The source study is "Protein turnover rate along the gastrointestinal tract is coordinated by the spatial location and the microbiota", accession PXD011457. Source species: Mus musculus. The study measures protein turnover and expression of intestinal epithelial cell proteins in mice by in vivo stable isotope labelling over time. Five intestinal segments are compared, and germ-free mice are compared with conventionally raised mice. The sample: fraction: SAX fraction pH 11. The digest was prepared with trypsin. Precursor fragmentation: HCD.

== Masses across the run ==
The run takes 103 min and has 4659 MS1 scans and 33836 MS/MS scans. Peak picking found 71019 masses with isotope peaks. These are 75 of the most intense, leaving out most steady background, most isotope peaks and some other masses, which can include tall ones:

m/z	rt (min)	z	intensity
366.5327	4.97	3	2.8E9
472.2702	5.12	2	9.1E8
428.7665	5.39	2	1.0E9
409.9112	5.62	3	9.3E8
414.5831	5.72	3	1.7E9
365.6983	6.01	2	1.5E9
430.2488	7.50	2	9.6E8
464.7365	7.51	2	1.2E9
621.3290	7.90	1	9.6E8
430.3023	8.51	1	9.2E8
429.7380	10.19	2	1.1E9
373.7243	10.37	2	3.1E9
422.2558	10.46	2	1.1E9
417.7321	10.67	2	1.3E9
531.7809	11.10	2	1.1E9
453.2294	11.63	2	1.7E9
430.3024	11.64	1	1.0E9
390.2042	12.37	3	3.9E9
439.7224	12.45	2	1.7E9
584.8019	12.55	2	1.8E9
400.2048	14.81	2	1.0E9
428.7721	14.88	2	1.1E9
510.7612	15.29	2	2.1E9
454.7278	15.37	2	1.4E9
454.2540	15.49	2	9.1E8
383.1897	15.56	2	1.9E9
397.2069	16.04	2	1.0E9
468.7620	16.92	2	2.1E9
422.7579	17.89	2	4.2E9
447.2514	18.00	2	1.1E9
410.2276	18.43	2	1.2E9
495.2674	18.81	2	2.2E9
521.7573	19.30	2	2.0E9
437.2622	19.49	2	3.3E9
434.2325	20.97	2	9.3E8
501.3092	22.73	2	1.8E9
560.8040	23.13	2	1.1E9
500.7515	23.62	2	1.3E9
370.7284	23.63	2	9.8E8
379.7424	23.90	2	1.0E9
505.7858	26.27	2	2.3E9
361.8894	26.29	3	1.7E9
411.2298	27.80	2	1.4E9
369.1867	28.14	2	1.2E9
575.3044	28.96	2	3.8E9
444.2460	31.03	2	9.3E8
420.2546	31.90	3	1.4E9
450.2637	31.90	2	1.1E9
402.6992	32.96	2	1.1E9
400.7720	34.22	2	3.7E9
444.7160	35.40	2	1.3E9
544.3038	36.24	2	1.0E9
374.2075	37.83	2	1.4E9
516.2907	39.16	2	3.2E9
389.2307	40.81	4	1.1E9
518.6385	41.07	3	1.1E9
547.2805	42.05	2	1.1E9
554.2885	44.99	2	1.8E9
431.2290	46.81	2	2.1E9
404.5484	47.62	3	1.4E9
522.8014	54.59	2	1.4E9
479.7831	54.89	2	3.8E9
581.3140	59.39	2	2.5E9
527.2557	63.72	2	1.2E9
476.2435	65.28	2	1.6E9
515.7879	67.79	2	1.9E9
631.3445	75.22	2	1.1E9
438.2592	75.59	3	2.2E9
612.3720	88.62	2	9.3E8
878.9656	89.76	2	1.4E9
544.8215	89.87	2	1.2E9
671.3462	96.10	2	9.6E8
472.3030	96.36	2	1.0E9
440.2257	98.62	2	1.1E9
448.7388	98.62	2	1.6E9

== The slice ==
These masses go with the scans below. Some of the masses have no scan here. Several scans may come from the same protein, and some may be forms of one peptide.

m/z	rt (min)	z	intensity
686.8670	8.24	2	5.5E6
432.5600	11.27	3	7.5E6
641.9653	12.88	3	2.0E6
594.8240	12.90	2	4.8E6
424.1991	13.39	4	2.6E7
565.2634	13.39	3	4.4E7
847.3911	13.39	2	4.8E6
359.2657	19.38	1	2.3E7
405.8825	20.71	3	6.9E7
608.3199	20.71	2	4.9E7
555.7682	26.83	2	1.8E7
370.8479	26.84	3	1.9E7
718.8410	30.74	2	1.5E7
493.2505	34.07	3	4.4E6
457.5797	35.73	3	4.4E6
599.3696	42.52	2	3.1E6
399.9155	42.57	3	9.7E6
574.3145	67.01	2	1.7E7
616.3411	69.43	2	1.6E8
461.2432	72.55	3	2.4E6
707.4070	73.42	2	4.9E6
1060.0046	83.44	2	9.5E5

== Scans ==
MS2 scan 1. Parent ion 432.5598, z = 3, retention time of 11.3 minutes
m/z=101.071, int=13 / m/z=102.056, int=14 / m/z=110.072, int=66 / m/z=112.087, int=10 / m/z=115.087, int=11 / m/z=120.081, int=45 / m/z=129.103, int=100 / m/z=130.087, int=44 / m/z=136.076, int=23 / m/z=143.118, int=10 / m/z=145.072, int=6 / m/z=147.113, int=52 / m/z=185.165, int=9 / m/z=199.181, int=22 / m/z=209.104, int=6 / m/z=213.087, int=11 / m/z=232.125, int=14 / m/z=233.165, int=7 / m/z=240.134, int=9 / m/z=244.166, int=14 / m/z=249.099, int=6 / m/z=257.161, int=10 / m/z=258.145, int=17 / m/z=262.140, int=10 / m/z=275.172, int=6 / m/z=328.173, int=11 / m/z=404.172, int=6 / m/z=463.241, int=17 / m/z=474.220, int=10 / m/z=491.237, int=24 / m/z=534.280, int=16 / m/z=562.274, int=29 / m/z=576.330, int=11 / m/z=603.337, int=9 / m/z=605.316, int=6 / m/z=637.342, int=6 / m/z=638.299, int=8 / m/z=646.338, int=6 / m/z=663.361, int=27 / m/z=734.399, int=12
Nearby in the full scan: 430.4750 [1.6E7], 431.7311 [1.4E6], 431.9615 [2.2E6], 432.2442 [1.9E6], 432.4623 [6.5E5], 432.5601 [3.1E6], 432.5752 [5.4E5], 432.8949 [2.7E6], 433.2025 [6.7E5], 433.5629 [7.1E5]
Fragment annotation:
ion	m/z
Imm-R-NH3	112.087
y1-H2O	129.103
y1-NH3	130.087
Imm-Y	136.076
y1	147.113
b3	328.173
int. SC(cam)R	404.172
a4	463.241
b4	491.237
a5	534.280
b5	562.274
y4	576.330
y5-NH3	646.338
y5	663.361
y6	734.399
ID: NRGYAASC(cam)RIK
Confidence in the match: very high, 99%

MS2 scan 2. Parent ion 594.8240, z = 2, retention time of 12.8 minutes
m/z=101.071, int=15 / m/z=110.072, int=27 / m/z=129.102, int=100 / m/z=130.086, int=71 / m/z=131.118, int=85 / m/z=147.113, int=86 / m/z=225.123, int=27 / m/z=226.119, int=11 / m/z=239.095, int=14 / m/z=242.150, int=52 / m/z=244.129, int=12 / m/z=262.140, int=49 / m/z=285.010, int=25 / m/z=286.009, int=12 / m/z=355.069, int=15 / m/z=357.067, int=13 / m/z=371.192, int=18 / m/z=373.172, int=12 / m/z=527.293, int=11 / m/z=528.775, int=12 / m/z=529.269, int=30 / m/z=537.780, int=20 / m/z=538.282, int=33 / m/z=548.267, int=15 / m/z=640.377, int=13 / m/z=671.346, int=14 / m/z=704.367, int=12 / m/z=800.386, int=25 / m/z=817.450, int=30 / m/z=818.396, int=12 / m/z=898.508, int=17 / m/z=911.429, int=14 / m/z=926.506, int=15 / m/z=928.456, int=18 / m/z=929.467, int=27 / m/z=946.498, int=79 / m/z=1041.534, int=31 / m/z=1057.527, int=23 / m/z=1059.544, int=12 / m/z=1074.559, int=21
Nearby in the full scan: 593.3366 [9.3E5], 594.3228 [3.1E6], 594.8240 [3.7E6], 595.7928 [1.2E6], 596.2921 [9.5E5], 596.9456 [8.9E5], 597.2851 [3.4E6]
Fragment annotation:
ion	m/z
Imm-Q	101.071
y1-H2O	129.102
y1-NH3	130.086
y1	147.113
b2-NH3	225.123
b2	242.150
y2-H2O	244.129
y2	262.140
b3	371.192
y3-NH3	373.172
int. QELR	527.293
y9-H2O(2+)	528.775
y9-NH3(2+)	529.269
y9(2+)	537.780
y9(2+) M+1	538.282
y5	548.267
b5	640.377
y6	704.367
y7	817.450
a8	898.508
b8	926.506
y8-NH3	929.467
y8	946.498
b9	1041.534
y9-NH3	1057.527
y9	1074.559
ID: IQELRASQDK isolated at M+1
Confidence in the match: very high, 99%

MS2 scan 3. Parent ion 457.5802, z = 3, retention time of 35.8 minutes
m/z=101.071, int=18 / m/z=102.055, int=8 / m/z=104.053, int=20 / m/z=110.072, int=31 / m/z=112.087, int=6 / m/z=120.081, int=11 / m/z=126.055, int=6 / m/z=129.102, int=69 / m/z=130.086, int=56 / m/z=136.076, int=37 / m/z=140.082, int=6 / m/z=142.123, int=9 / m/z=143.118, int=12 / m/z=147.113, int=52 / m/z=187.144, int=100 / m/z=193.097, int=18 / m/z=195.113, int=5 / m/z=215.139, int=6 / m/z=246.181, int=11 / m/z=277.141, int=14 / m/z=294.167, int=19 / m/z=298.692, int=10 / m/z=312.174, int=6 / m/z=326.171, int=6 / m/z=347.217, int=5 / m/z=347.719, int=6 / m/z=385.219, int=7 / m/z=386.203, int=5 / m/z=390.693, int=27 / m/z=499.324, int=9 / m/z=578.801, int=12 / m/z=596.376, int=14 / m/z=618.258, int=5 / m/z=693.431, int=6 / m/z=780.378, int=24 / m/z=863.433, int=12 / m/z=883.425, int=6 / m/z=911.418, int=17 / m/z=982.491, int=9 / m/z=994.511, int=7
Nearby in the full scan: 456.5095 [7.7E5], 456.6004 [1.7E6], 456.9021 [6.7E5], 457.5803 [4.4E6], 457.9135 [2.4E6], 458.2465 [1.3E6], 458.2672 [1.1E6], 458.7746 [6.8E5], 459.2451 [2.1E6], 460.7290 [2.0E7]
Fragment annotation:
ion	m/z
Imm-E	102.055
Imm-M	104.053
Imm-H	110.072
Imm-R-NH3	112.087
y1-H2O	129.102
y1-NH3	130.086
Imm-Y	136.076
y1	147.113
a2	187.144
int. PP	195.113
b2	215.139
y2	246.181
int. HR	294.167
y9(3+)	386.203
y9(2+)	578.801
int. PPYEM	618.258
y7	863.433
b8	994.511
ID: TIHRPPYEMVK
Confidence in the match: very high, 99%

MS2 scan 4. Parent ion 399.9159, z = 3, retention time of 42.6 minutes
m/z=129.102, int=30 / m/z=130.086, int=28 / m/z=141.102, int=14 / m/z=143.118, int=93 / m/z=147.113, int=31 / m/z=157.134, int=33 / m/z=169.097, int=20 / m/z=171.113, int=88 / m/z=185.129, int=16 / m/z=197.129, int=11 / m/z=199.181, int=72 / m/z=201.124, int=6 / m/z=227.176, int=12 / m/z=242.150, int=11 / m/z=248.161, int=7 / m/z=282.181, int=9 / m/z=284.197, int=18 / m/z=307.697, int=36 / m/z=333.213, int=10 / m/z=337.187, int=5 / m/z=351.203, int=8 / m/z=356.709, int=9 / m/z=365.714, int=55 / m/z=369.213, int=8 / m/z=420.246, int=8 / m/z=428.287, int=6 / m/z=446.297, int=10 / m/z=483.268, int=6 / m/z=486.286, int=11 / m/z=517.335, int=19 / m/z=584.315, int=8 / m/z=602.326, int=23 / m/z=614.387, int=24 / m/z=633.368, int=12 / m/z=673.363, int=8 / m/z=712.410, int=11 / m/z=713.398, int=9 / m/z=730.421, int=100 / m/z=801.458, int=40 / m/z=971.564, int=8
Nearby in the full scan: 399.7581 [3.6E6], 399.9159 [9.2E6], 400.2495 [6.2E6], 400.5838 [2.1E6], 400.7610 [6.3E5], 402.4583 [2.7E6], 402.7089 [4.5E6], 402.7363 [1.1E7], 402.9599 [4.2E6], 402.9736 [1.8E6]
Fragment annotation:
ion	m/z
y1-H2O	129.102
y1-NH3	130.086
int. AP-CO	141.102
int. LG-CO	143.118
y1	147.113
int. AP	169.097
int. LG	171.113
a2	199.181
b2	227.176
int. GLA	242.150
y2	248.161
b3	284.197
y7-H2O(2+)	356.709
y7(2+)	365.714
int. LAPS	369.213
int. PSRAA	483.268
y10(2+)	486.286
int. PSRAAT	584.315
y6	633.368
y7-H2O	712.410
y7-NH3	713.398
y7	730.421
y8	801.458
y10	971.564
ID: ILGLAPSRAATK
Confidence in the match: very high, 99%
Probably mixed in: LAPALSVK [z=2] - b2 185.129, b3 282.181, y3 333.213, y4 446.297, y5 517.335, y6 614.387

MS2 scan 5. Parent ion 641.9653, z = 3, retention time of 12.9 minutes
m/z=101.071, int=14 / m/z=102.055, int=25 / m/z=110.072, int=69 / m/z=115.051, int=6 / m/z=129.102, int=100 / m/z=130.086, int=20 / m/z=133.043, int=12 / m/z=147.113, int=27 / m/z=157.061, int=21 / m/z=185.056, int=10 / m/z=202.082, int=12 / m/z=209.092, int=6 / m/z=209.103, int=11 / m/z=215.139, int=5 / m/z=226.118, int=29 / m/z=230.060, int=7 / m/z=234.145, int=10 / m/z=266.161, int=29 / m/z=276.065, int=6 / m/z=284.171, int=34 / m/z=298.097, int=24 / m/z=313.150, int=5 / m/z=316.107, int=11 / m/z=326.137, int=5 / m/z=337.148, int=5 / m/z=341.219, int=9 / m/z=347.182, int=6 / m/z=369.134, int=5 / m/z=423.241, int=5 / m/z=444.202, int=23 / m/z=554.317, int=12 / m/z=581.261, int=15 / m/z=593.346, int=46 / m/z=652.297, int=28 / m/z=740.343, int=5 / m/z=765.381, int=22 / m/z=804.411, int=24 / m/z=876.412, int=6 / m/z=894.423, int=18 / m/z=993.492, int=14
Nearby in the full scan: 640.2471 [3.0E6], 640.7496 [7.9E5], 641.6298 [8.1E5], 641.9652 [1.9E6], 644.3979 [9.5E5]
Fragment annotation:
ion	m/z
Imm-Q	101.071
Imm-E	102.055
Imm-H	110.072
int. GG	115.051
y1-H2O	129.102
y1-NH3	130.086
Imm-C(cam)	133.043
y1	147.113
b2-NH3	185.056
b2	202.082
int. AH	209.103
y2-H2O	266.161
y2	284.171
int. HC(cam)	298.097
b3-NH3	313.150
b7(2+)	337.148
int. AHC(cam)	369.134
y3	444.202
y4	581.261
y5	652.297
b14(2+)	740.343
y6	765.381
y7-H2O	876.412
y7	894.423
y8	993.492
ID: SNKN(deam)GGNQEVEIAHC(cam)HK isolated at M+1
Confidence in the match: low, 55%
Competing matches: SNKNGGN(deam)QEVEIAHC(cam)HK isolated at M+1 [very low, 30%]; another sequence or form [very low, 15%]

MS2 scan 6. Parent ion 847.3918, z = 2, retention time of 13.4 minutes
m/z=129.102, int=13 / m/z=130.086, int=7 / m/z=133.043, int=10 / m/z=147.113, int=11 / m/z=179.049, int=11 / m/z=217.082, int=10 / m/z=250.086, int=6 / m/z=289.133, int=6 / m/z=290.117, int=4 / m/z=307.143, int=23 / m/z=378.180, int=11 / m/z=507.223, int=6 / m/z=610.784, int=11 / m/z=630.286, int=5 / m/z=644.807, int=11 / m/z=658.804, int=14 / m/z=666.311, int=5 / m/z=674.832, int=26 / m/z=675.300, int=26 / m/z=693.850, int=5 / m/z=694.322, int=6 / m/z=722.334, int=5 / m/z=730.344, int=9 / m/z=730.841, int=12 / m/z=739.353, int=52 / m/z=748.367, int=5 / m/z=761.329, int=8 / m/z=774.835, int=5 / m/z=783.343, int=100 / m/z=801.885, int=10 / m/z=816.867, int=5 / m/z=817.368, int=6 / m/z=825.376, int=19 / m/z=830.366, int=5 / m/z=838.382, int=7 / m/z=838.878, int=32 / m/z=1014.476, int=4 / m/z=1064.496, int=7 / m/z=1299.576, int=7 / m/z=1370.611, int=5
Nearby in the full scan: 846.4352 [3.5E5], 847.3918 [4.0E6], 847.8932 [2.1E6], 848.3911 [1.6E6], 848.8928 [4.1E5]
Fragment annotation:
ion	m/z
y1-H2O	129.102
y1-NH3	130.086
Imm-C(cam)	133.043
y1	147.113
b2	217.082
y2-H2O	289.133
y2-NH3	290.117
y2	307.143
y3	378.180
y4	507.223
b5	630.286
b10(2+)	658.804
y10(2+)	674.832
b11(2+)	694.322
y11-NH3(2+)	730.841
y11(2+)	739.353
y6	748.367
precursor-H2O(2+)	838.382
precursor-NH3(2+)	838.878
y8	1064.496
b10-NH3	1299.576
b11-NH3	1370.611
ID: TDEQRC(cam)RLQEAC(cam)K
Confidence in the match: very high, 99%

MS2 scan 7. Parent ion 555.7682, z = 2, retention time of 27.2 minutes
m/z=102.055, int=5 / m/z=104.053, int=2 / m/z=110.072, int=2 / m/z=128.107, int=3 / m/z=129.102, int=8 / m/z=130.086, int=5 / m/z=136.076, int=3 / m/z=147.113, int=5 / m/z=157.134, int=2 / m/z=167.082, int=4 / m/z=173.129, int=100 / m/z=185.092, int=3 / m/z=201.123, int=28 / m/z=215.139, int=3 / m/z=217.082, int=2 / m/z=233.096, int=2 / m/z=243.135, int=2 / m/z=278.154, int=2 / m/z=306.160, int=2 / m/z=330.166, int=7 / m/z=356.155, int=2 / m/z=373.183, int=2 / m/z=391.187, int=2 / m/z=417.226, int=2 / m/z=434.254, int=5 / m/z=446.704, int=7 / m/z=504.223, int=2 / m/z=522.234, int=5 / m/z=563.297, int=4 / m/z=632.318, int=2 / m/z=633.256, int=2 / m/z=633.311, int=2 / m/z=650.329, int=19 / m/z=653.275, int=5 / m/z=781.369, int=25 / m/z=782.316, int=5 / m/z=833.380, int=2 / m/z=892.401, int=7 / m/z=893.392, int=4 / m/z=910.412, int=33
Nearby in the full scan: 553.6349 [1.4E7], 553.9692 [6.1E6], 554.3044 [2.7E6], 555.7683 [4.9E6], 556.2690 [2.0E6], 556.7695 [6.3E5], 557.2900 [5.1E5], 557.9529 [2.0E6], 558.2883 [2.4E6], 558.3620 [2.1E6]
Fragment annotation:
ion	m/z
Imm-E	102.055
Imm-M	104.053
y1-H2O	129.102
y1-NH3	130.086
y1	147.113
a2	173.129
b2	201.123
int. LE-CO	215.139
int. SE	217.082
int. LE	243.135
y2	278.154
b3	330.166
int. SER	373.183
y6(2+)	391.187
y3-NH3	417.226
y3	434.254
y7-H2O(2+)	446.704
int. MSER	504.223
y4	563.297
y5-H2O	632.318
y5	650.329
y6	781.369
b7	833.380
y7-H2O	892.401
y7-NH3	893.392
y7	910.412
ID: SLEMSERMK
Confidence in the match: very high, 99%

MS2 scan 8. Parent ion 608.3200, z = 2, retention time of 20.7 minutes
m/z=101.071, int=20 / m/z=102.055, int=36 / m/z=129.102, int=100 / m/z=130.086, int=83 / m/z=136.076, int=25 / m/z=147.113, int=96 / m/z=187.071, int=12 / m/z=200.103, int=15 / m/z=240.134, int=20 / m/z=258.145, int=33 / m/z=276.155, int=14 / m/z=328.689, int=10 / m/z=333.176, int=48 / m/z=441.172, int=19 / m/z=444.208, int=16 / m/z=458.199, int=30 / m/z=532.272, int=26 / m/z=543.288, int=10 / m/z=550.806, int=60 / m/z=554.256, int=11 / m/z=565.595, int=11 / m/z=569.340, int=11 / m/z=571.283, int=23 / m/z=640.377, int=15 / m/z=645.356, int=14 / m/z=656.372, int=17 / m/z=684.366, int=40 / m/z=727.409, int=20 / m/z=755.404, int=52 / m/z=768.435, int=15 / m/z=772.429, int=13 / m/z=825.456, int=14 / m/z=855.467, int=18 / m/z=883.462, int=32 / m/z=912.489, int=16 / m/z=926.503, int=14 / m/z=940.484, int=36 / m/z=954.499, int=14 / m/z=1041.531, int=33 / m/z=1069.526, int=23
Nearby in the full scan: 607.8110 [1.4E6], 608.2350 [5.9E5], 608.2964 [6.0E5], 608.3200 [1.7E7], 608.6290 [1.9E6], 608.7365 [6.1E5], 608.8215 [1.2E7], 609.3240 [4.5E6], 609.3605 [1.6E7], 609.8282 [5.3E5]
Fragment annotation:
ion	m/z
Imm-Q	101.071
Imm-E	102.055
y1-H2O	129.102
y1-NH3	130.086
y1	147.113
int. GE	187.071
int. AQ	200.103
y2-H2O	258.145
y2	276.155
y3	333.176
b4-NH3	441.172
y4-NH3	444.208
b4	458.199
y5	532.272
a5	543.288
y10(2+)	550.806
b5-NH3	554.256
b5	571.283
y6	645.356
a6	656.372
b6	684.366
a7	727.409
b7	755.404
a8	855.467
b8	883.462
a9	912.489
b9	940.484
a10	1041.531
b10	1069.526
ID: DGERIIAQGEK
Confidence in the match: very high, 99%

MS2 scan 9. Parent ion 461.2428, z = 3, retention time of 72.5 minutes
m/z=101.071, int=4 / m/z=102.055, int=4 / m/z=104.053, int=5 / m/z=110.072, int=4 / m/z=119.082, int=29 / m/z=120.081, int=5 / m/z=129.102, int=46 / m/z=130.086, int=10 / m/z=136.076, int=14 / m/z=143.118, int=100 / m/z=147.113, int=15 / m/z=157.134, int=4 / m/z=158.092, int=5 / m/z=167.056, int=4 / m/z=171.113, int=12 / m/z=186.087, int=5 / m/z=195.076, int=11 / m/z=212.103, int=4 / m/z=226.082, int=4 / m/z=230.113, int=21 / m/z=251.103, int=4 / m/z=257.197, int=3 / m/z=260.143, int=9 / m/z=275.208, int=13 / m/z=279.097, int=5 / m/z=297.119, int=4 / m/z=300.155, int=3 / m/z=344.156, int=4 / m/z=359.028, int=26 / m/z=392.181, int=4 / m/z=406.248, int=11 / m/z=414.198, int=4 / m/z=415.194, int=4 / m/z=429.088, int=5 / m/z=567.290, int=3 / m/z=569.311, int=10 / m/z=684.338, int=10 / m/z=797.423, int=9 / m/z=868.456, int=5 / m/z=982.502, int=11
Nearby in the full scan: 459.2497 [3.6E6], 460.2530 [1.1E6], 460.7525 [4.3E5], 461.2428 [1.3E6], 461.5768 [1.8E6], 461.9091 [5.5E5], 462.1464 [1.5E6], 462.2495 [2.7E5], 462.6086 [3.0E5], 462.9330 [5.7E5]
Fragment annotation:
ion	m/z
Imm-Q	101.071
Imm-M	104.053
y1-H2O	129.102
y1-NH3	130.086
Imm-Y	136.076
a2	143.118
y1	147.113
int. NA-CO	158.092
b2	171.113
int. NA	186.087
int. TQ-H2O	212.103
int. TQ	230.113
int. DY-CO	251.103
y2-H2O	257.197
int. MK	260.143
y2	275.208
int. DY	279.097
int. ALD	300.155
int. TQN	344.156
int. LDY	392.181
y3	406.248
int. NALD	414.198
int. TQNA	415.194
b6-H2O	567.290
y4	569.311
y5	684.338
y6	797.423
y7	868.456
y8	982.502
ID: GITQNALDYMKK
Confidence in the match: very high, 99%

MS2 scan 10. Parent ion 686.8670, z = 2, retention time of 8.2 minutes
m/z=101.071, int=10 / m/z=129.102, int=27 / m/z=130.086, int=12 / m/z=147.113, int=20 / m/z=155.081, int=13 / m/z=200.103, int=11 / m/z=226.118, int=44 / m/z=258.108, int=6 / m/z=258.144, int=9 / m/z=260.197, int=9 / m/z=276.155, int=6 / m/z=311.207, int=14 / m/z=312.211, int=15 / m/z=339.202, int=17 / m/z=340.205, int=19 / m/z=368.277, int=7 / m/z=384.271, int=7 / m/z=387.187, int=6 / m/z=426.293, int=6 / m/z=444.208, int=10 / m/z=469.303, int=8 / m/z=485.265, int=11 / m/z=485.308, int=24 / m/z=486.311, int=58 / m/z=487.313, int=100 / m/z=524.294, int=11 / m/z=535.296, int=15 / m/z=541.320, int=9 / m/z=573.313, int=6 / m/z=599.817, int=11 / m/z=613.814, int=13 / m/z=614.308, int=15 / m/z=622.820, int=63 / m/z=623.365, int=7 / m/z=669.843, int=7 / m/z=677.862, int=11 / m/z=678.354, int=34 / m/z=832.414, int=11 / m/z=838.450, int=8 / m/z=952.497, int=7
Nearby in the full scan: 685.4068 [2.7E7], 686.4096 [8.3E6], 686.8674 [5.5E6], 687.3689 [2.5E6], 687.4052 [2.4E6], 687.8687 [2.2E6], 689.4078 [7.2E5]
Fragment annotation:
ion	m/z
Imm-Q	101.071
y1-H2O	129.102
y1-NH3	130.086
y1	147.113
y2-H2O	258.144
y2	276.155
y3-NH3	387.187
b3	426.293
b8(2+)	485.265
b4-NH3	524.294
b4	541.320
y10-H2O(2+)	599.817
b10(2+)	613.814
b5-NH3	623.365
precursor-H2O(2+)	677.862
precursor-NH3(2+)	678.354
y7	832.414
b7-NH3	838.450
b8-NH3	952.497
ID: RIRDVTNNQEK
Confidence in the match: very high, 99%

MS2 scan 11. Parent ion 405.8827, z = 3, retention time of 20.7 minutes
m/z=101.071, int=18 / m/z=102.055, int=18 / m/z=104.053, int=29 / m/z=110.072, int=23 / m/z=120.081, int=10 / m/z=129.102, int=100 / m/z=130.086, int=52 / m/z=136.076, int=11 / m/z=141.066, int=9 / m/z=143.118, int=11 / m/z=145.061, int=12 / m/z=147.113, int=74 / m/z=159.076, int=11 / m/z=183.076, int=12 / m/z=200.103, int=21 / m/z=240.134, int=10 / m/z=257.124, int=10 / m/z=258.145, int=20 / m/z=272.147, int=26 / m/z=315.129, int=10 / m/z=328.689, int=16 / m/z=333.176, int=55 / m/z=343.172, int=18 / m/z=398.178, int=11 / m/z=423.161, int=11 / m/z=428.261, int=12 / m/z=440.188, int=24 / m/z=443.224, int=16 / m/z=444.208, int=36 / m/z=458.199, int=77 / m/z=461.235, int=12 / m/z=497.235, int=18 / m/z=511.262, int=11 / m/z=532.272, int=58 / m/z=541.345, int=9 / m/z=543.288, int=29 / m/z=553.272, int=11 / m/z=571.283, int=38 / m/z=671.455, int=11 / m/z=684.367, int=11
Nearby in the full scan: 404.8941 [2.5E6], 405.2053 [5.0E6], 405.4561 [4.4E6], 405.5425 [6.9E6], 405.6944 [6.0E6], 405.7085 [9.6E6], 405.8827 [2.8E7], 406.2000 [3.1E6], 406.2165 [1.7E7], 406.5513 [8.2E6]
The same neutral mass as scan 8, in a different charge state and at about the same time. Shared peaks include scan 8's b4, b5, b6, y1, y3 and y5.
Fragment annotation:
ion	m/z
Imm-Q	101.071
Imm-E	102.055
y1-H2O	129.102
y1-NH3	130.086
a2	145.061
y1	147.113
int. AQ	200.103
int. AQG	257.124
y2-H2O	258.145
int. QGE	315.129
y3	333.176
int. GER	343.172
b4-H2O	440.188
y4-H2O	443.224
y4-NH3	444.208
b4	458.199
y4	461.235
y5	532.272
a5	543.288
b5-H2O	553.272
b5	571.283
b6	684.367
ID: DGERIIAQGEK
Confidence in the match: very high, 99%

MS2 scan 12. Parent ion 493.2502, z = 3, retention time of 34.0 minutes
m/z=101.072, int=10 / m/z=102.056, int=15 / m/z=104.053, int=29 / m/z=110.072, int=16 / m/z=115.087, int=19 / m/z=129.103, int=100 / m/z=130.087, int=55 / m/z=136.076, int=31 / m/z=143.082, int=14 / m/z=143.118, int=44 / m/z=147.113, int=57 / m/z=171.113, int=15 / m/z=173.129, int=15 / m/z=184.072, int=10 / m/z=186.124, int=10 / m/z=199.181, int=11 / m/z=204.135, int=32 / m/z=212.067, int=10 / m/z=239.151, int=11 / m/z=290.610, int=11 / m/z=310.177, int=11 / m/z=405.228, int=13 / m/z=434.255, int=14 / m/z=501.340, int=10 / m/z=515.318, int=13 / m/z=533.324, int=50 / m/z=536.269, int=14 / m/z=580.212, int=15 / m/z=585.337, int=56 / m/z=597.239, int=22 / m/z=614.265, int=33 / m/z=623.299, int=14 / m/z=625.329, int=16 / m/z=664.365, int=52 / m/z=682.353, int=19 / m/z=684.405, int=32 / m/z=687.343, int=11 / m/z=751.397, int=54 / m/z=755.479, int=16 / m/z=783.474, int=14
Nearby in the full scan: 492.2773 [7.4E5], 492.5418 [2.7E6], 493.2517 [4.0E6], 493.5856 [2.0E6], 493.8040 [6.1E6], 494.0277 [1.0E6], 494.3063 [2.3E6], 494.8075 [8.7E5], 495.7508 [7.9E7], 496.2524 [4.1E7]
Fragment annotation:
ion	m/z
Imm-M	104.053
y1-H2O	129.103
y1-NH3	130.087
y1	147.113
b2-NH3	212.067
y3	434.255
y4	533.324
b5-NH3	597.239
b5	614.265
y10(2+)	625.329
y5	664.365
y11(2+)	682.353
y6	751.397
ID: NNNRDLSMVRMK
Confidence in the match: very high, 99%

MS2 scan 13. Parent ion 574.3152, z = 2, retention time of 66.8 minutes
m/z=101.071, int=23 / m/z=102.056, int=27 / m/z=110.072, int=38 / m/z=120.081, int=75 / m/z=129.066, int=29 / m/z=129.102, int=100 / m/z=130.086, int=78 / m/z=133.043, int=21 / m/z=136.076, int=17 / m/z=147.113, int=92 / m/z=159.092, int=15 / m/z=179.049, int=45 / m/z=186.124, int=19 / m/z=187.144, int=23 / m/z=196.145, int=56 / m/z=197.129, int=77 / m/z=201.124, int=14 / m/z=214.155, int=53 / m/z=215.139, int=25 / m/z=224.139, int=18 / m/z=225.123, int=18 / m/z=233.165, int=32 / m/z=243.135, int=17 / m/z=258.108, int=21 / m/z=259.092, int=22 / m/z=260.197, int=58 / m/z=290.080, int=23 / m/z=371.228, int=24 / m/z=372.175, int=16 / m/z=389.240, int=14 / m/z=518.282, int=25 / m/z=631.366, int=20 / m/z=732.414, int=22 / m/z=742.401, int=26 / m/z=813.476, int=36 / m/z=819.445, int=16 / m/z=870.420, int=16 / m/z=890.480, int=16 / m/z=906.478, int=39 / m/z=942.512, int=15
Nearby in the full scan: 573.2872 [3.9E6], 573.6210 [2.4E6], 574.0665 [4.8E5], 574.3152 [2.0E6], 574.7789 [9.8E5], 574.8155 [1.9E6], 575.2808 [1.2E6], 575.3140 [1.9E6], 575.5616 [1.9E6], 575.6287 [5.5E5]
Fragment annotation:
ion	m/z
a1	101.071
Imm-E	102.056
y1-H2O	129.102
y1-NH3	130.086
y1	147.113
a2	214.155
b2-H2O	224.139
b2-NH3	225.123
y2	260.197
y3-H2O	371.228
int. IEE	372.175
y3	389.240
y4	518.282
y5	631.366
y6	732.414
y7	819.445
b8-H2O	870.420
y8	906.478
ID: QLSSTIEELK
Confidence in the match: very high, 99%

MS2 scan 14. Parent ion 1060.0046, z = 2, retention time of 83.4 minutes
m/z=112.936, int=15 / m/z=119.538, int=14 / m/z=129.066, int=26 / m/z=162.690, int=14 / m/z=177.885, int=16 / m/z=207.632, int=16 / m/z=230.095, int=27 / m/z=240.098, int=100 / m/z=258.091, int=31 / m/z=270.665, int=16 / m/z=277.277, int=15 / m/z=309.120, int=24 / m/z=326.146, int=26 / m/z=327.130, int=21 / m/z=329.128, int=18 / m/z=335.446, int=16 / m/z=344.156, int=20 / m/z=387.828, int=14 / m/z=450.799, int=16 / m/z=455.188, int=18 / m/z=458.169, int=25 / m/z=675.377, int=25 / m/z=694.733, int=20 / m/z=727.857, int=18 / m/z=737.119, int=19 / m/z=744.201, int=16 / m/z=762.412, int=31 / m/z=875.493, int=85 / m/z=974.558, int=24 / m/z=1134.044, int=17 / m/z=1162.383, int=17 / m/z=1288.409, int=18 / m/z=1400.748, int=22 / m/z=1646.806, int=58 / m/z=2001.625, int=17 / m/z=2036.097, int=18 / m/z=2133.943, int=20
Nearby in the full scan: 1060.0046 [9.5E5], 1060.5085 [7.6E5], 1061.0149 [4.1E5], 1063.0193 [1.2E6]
Fragment annotation:
ion	m/z
b2-H2O	240.098
int. QSQ-H2O	326.146
b3-H2O	327.130
int. PC(cam)A	329.128
int. QSQ	344.156
b4-H2O	455.188
int. PC(cam)AE	458.169
y7	675.377
y8	762.412
y9	875.493
y10	974.558
y16	1646.806
ID: EQSQPC(cam)AENTVLSSGLTAAR
Confidence in the match: high, 90%

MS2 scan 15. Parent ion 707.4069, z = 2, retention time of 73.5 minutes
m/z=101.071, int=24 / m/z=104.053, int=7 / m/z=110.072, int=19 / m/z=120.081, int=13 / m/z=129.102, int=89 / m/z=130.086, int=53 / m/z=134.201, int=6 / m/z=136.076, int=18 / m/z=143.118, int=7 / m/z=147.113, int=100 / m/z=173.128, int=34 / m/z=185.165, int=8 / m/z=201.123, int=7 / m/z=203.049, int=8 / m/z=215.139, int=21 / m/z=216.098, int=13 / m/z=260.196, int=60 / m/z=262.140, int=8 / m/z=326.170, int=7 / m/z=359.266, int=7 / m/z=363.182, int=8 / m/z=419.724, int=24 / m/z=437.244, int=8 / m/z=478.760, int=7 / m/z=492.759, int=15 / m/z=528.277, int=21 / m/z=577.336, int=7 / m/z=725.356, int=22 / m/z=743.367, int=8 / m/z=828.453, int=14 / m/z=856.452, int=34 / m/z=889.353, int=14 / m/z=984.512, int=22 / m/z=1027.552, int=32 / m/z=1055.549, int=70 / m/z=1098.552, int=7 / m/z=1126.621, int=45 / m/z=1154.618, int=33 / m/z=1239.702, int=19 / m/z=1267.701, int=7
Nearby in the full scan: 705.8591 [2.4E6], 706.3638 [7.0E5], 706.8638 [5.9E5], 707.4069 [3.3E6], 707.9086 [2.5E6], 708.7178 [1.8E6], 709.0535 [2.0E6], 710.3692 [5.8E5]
Fragment annotation:
ion	m/z
Imm-Q	101.071
y1-H2O	129.102
y1-NH3	130.086
y1	147.113
a2	215.139
y2	260.196
b3-H2O	326.170
y3	359.266
b6-H2O(2+)	363.182
b7-H2O(2+)	419.724
b8(2+)	492.759
b9(2+)	528.277
y10-H2O(2+)	577.336
b6-H2O	725.356
b6	743.367
a7	828.453
b7	856.452
b8	984.512
a9	1027.552
b9	1055.549
a10	1126.621
b10	1154.618
a11	1239.702
b11	1267.701
ID: EITRENLQAVLK
Confidence in the match: very high, 99%

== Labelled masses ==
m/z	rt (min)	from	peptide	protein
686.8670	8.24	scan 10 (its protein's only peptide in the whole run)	RIRDVTNNQEK	Dis3 (rests on one peptide)
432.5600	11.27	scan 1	NRGYAASC(cam)RIK	Mafk
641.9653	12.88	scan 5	SNKN(deam)GGNQEVEIAHC(cam)HK isolated at M+1 (uncertain)	Prkar2a
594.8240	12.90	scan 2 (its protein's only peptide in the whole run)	IQELRASQDK isolated at M+1	Ces2b (rests on one peptide)
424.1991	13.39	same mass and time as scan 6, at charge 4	TDEQRC(cam)RLQEAC(cam)K	Prkar2a
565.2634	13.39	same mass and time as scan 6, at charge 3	TDEQRC(cam)RLQEAC(cam)K	Prkar2a
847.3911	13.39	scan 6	TDEQRC(cam)RLQEAC(cam)K	Prkar2a
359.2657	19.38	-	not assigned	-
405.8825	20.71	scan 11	DGERIIAQGEK	Prkar2a
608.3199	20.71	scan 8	DGERIIAQGEK	Prkar2a
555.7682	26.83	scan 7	SLEMSERMK	Prkar2a
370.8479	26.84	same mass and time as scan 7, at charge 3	SLEMSERMK	Prkar2a
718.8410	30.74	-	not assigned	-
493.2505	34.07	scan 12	NNNRDLSMVRMK	Tmco1
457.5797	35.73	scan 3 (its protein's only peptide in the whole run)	TIHRPPYEMVK	Mtmr12 (rests on one peptide)
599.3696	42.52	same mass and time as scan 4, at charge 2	ILGLAPSRAATK	Tmco1
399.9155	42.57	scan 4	ILGLAPSRAATK	Tmco1
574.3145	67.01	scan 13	QLSSTIEELK	Golga2
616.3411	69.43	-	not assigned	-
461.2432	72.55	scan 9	GITQNALDYMKK	Ubr4
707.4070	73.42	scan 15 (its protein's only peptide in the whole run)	EITRENLQAVLK	Ces2b (rests on one peptide)
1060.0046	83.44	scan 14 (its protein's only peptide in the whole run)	EQSQPC(cam)AENTVLSSGLTAAR	Csnk2a2 (rests on one peptide)

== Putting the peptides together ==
- Scans 2 and 15: 2 peptides of Carboxylic ester hydrolase (Ces2b, Q6PDB7). These scans cover residues 359-370 and 543-552 of its 556 residues.
- Scans 4 and 12: 2 peptides of Calcium load-activated calcium channel (Tmco1, Q921L3). These scans cover residues 78-89 and 161-172 of its 188 residues.
- Scans 5, 6, 7, 8 and 11: 4 peptides of cAMP-dependent protein kinase type II-alpha regulatory subunit (Prkar2a, P12367). These scans cover residues 120-132, 261-269, 281-291 and 313-329 of its 401 residues.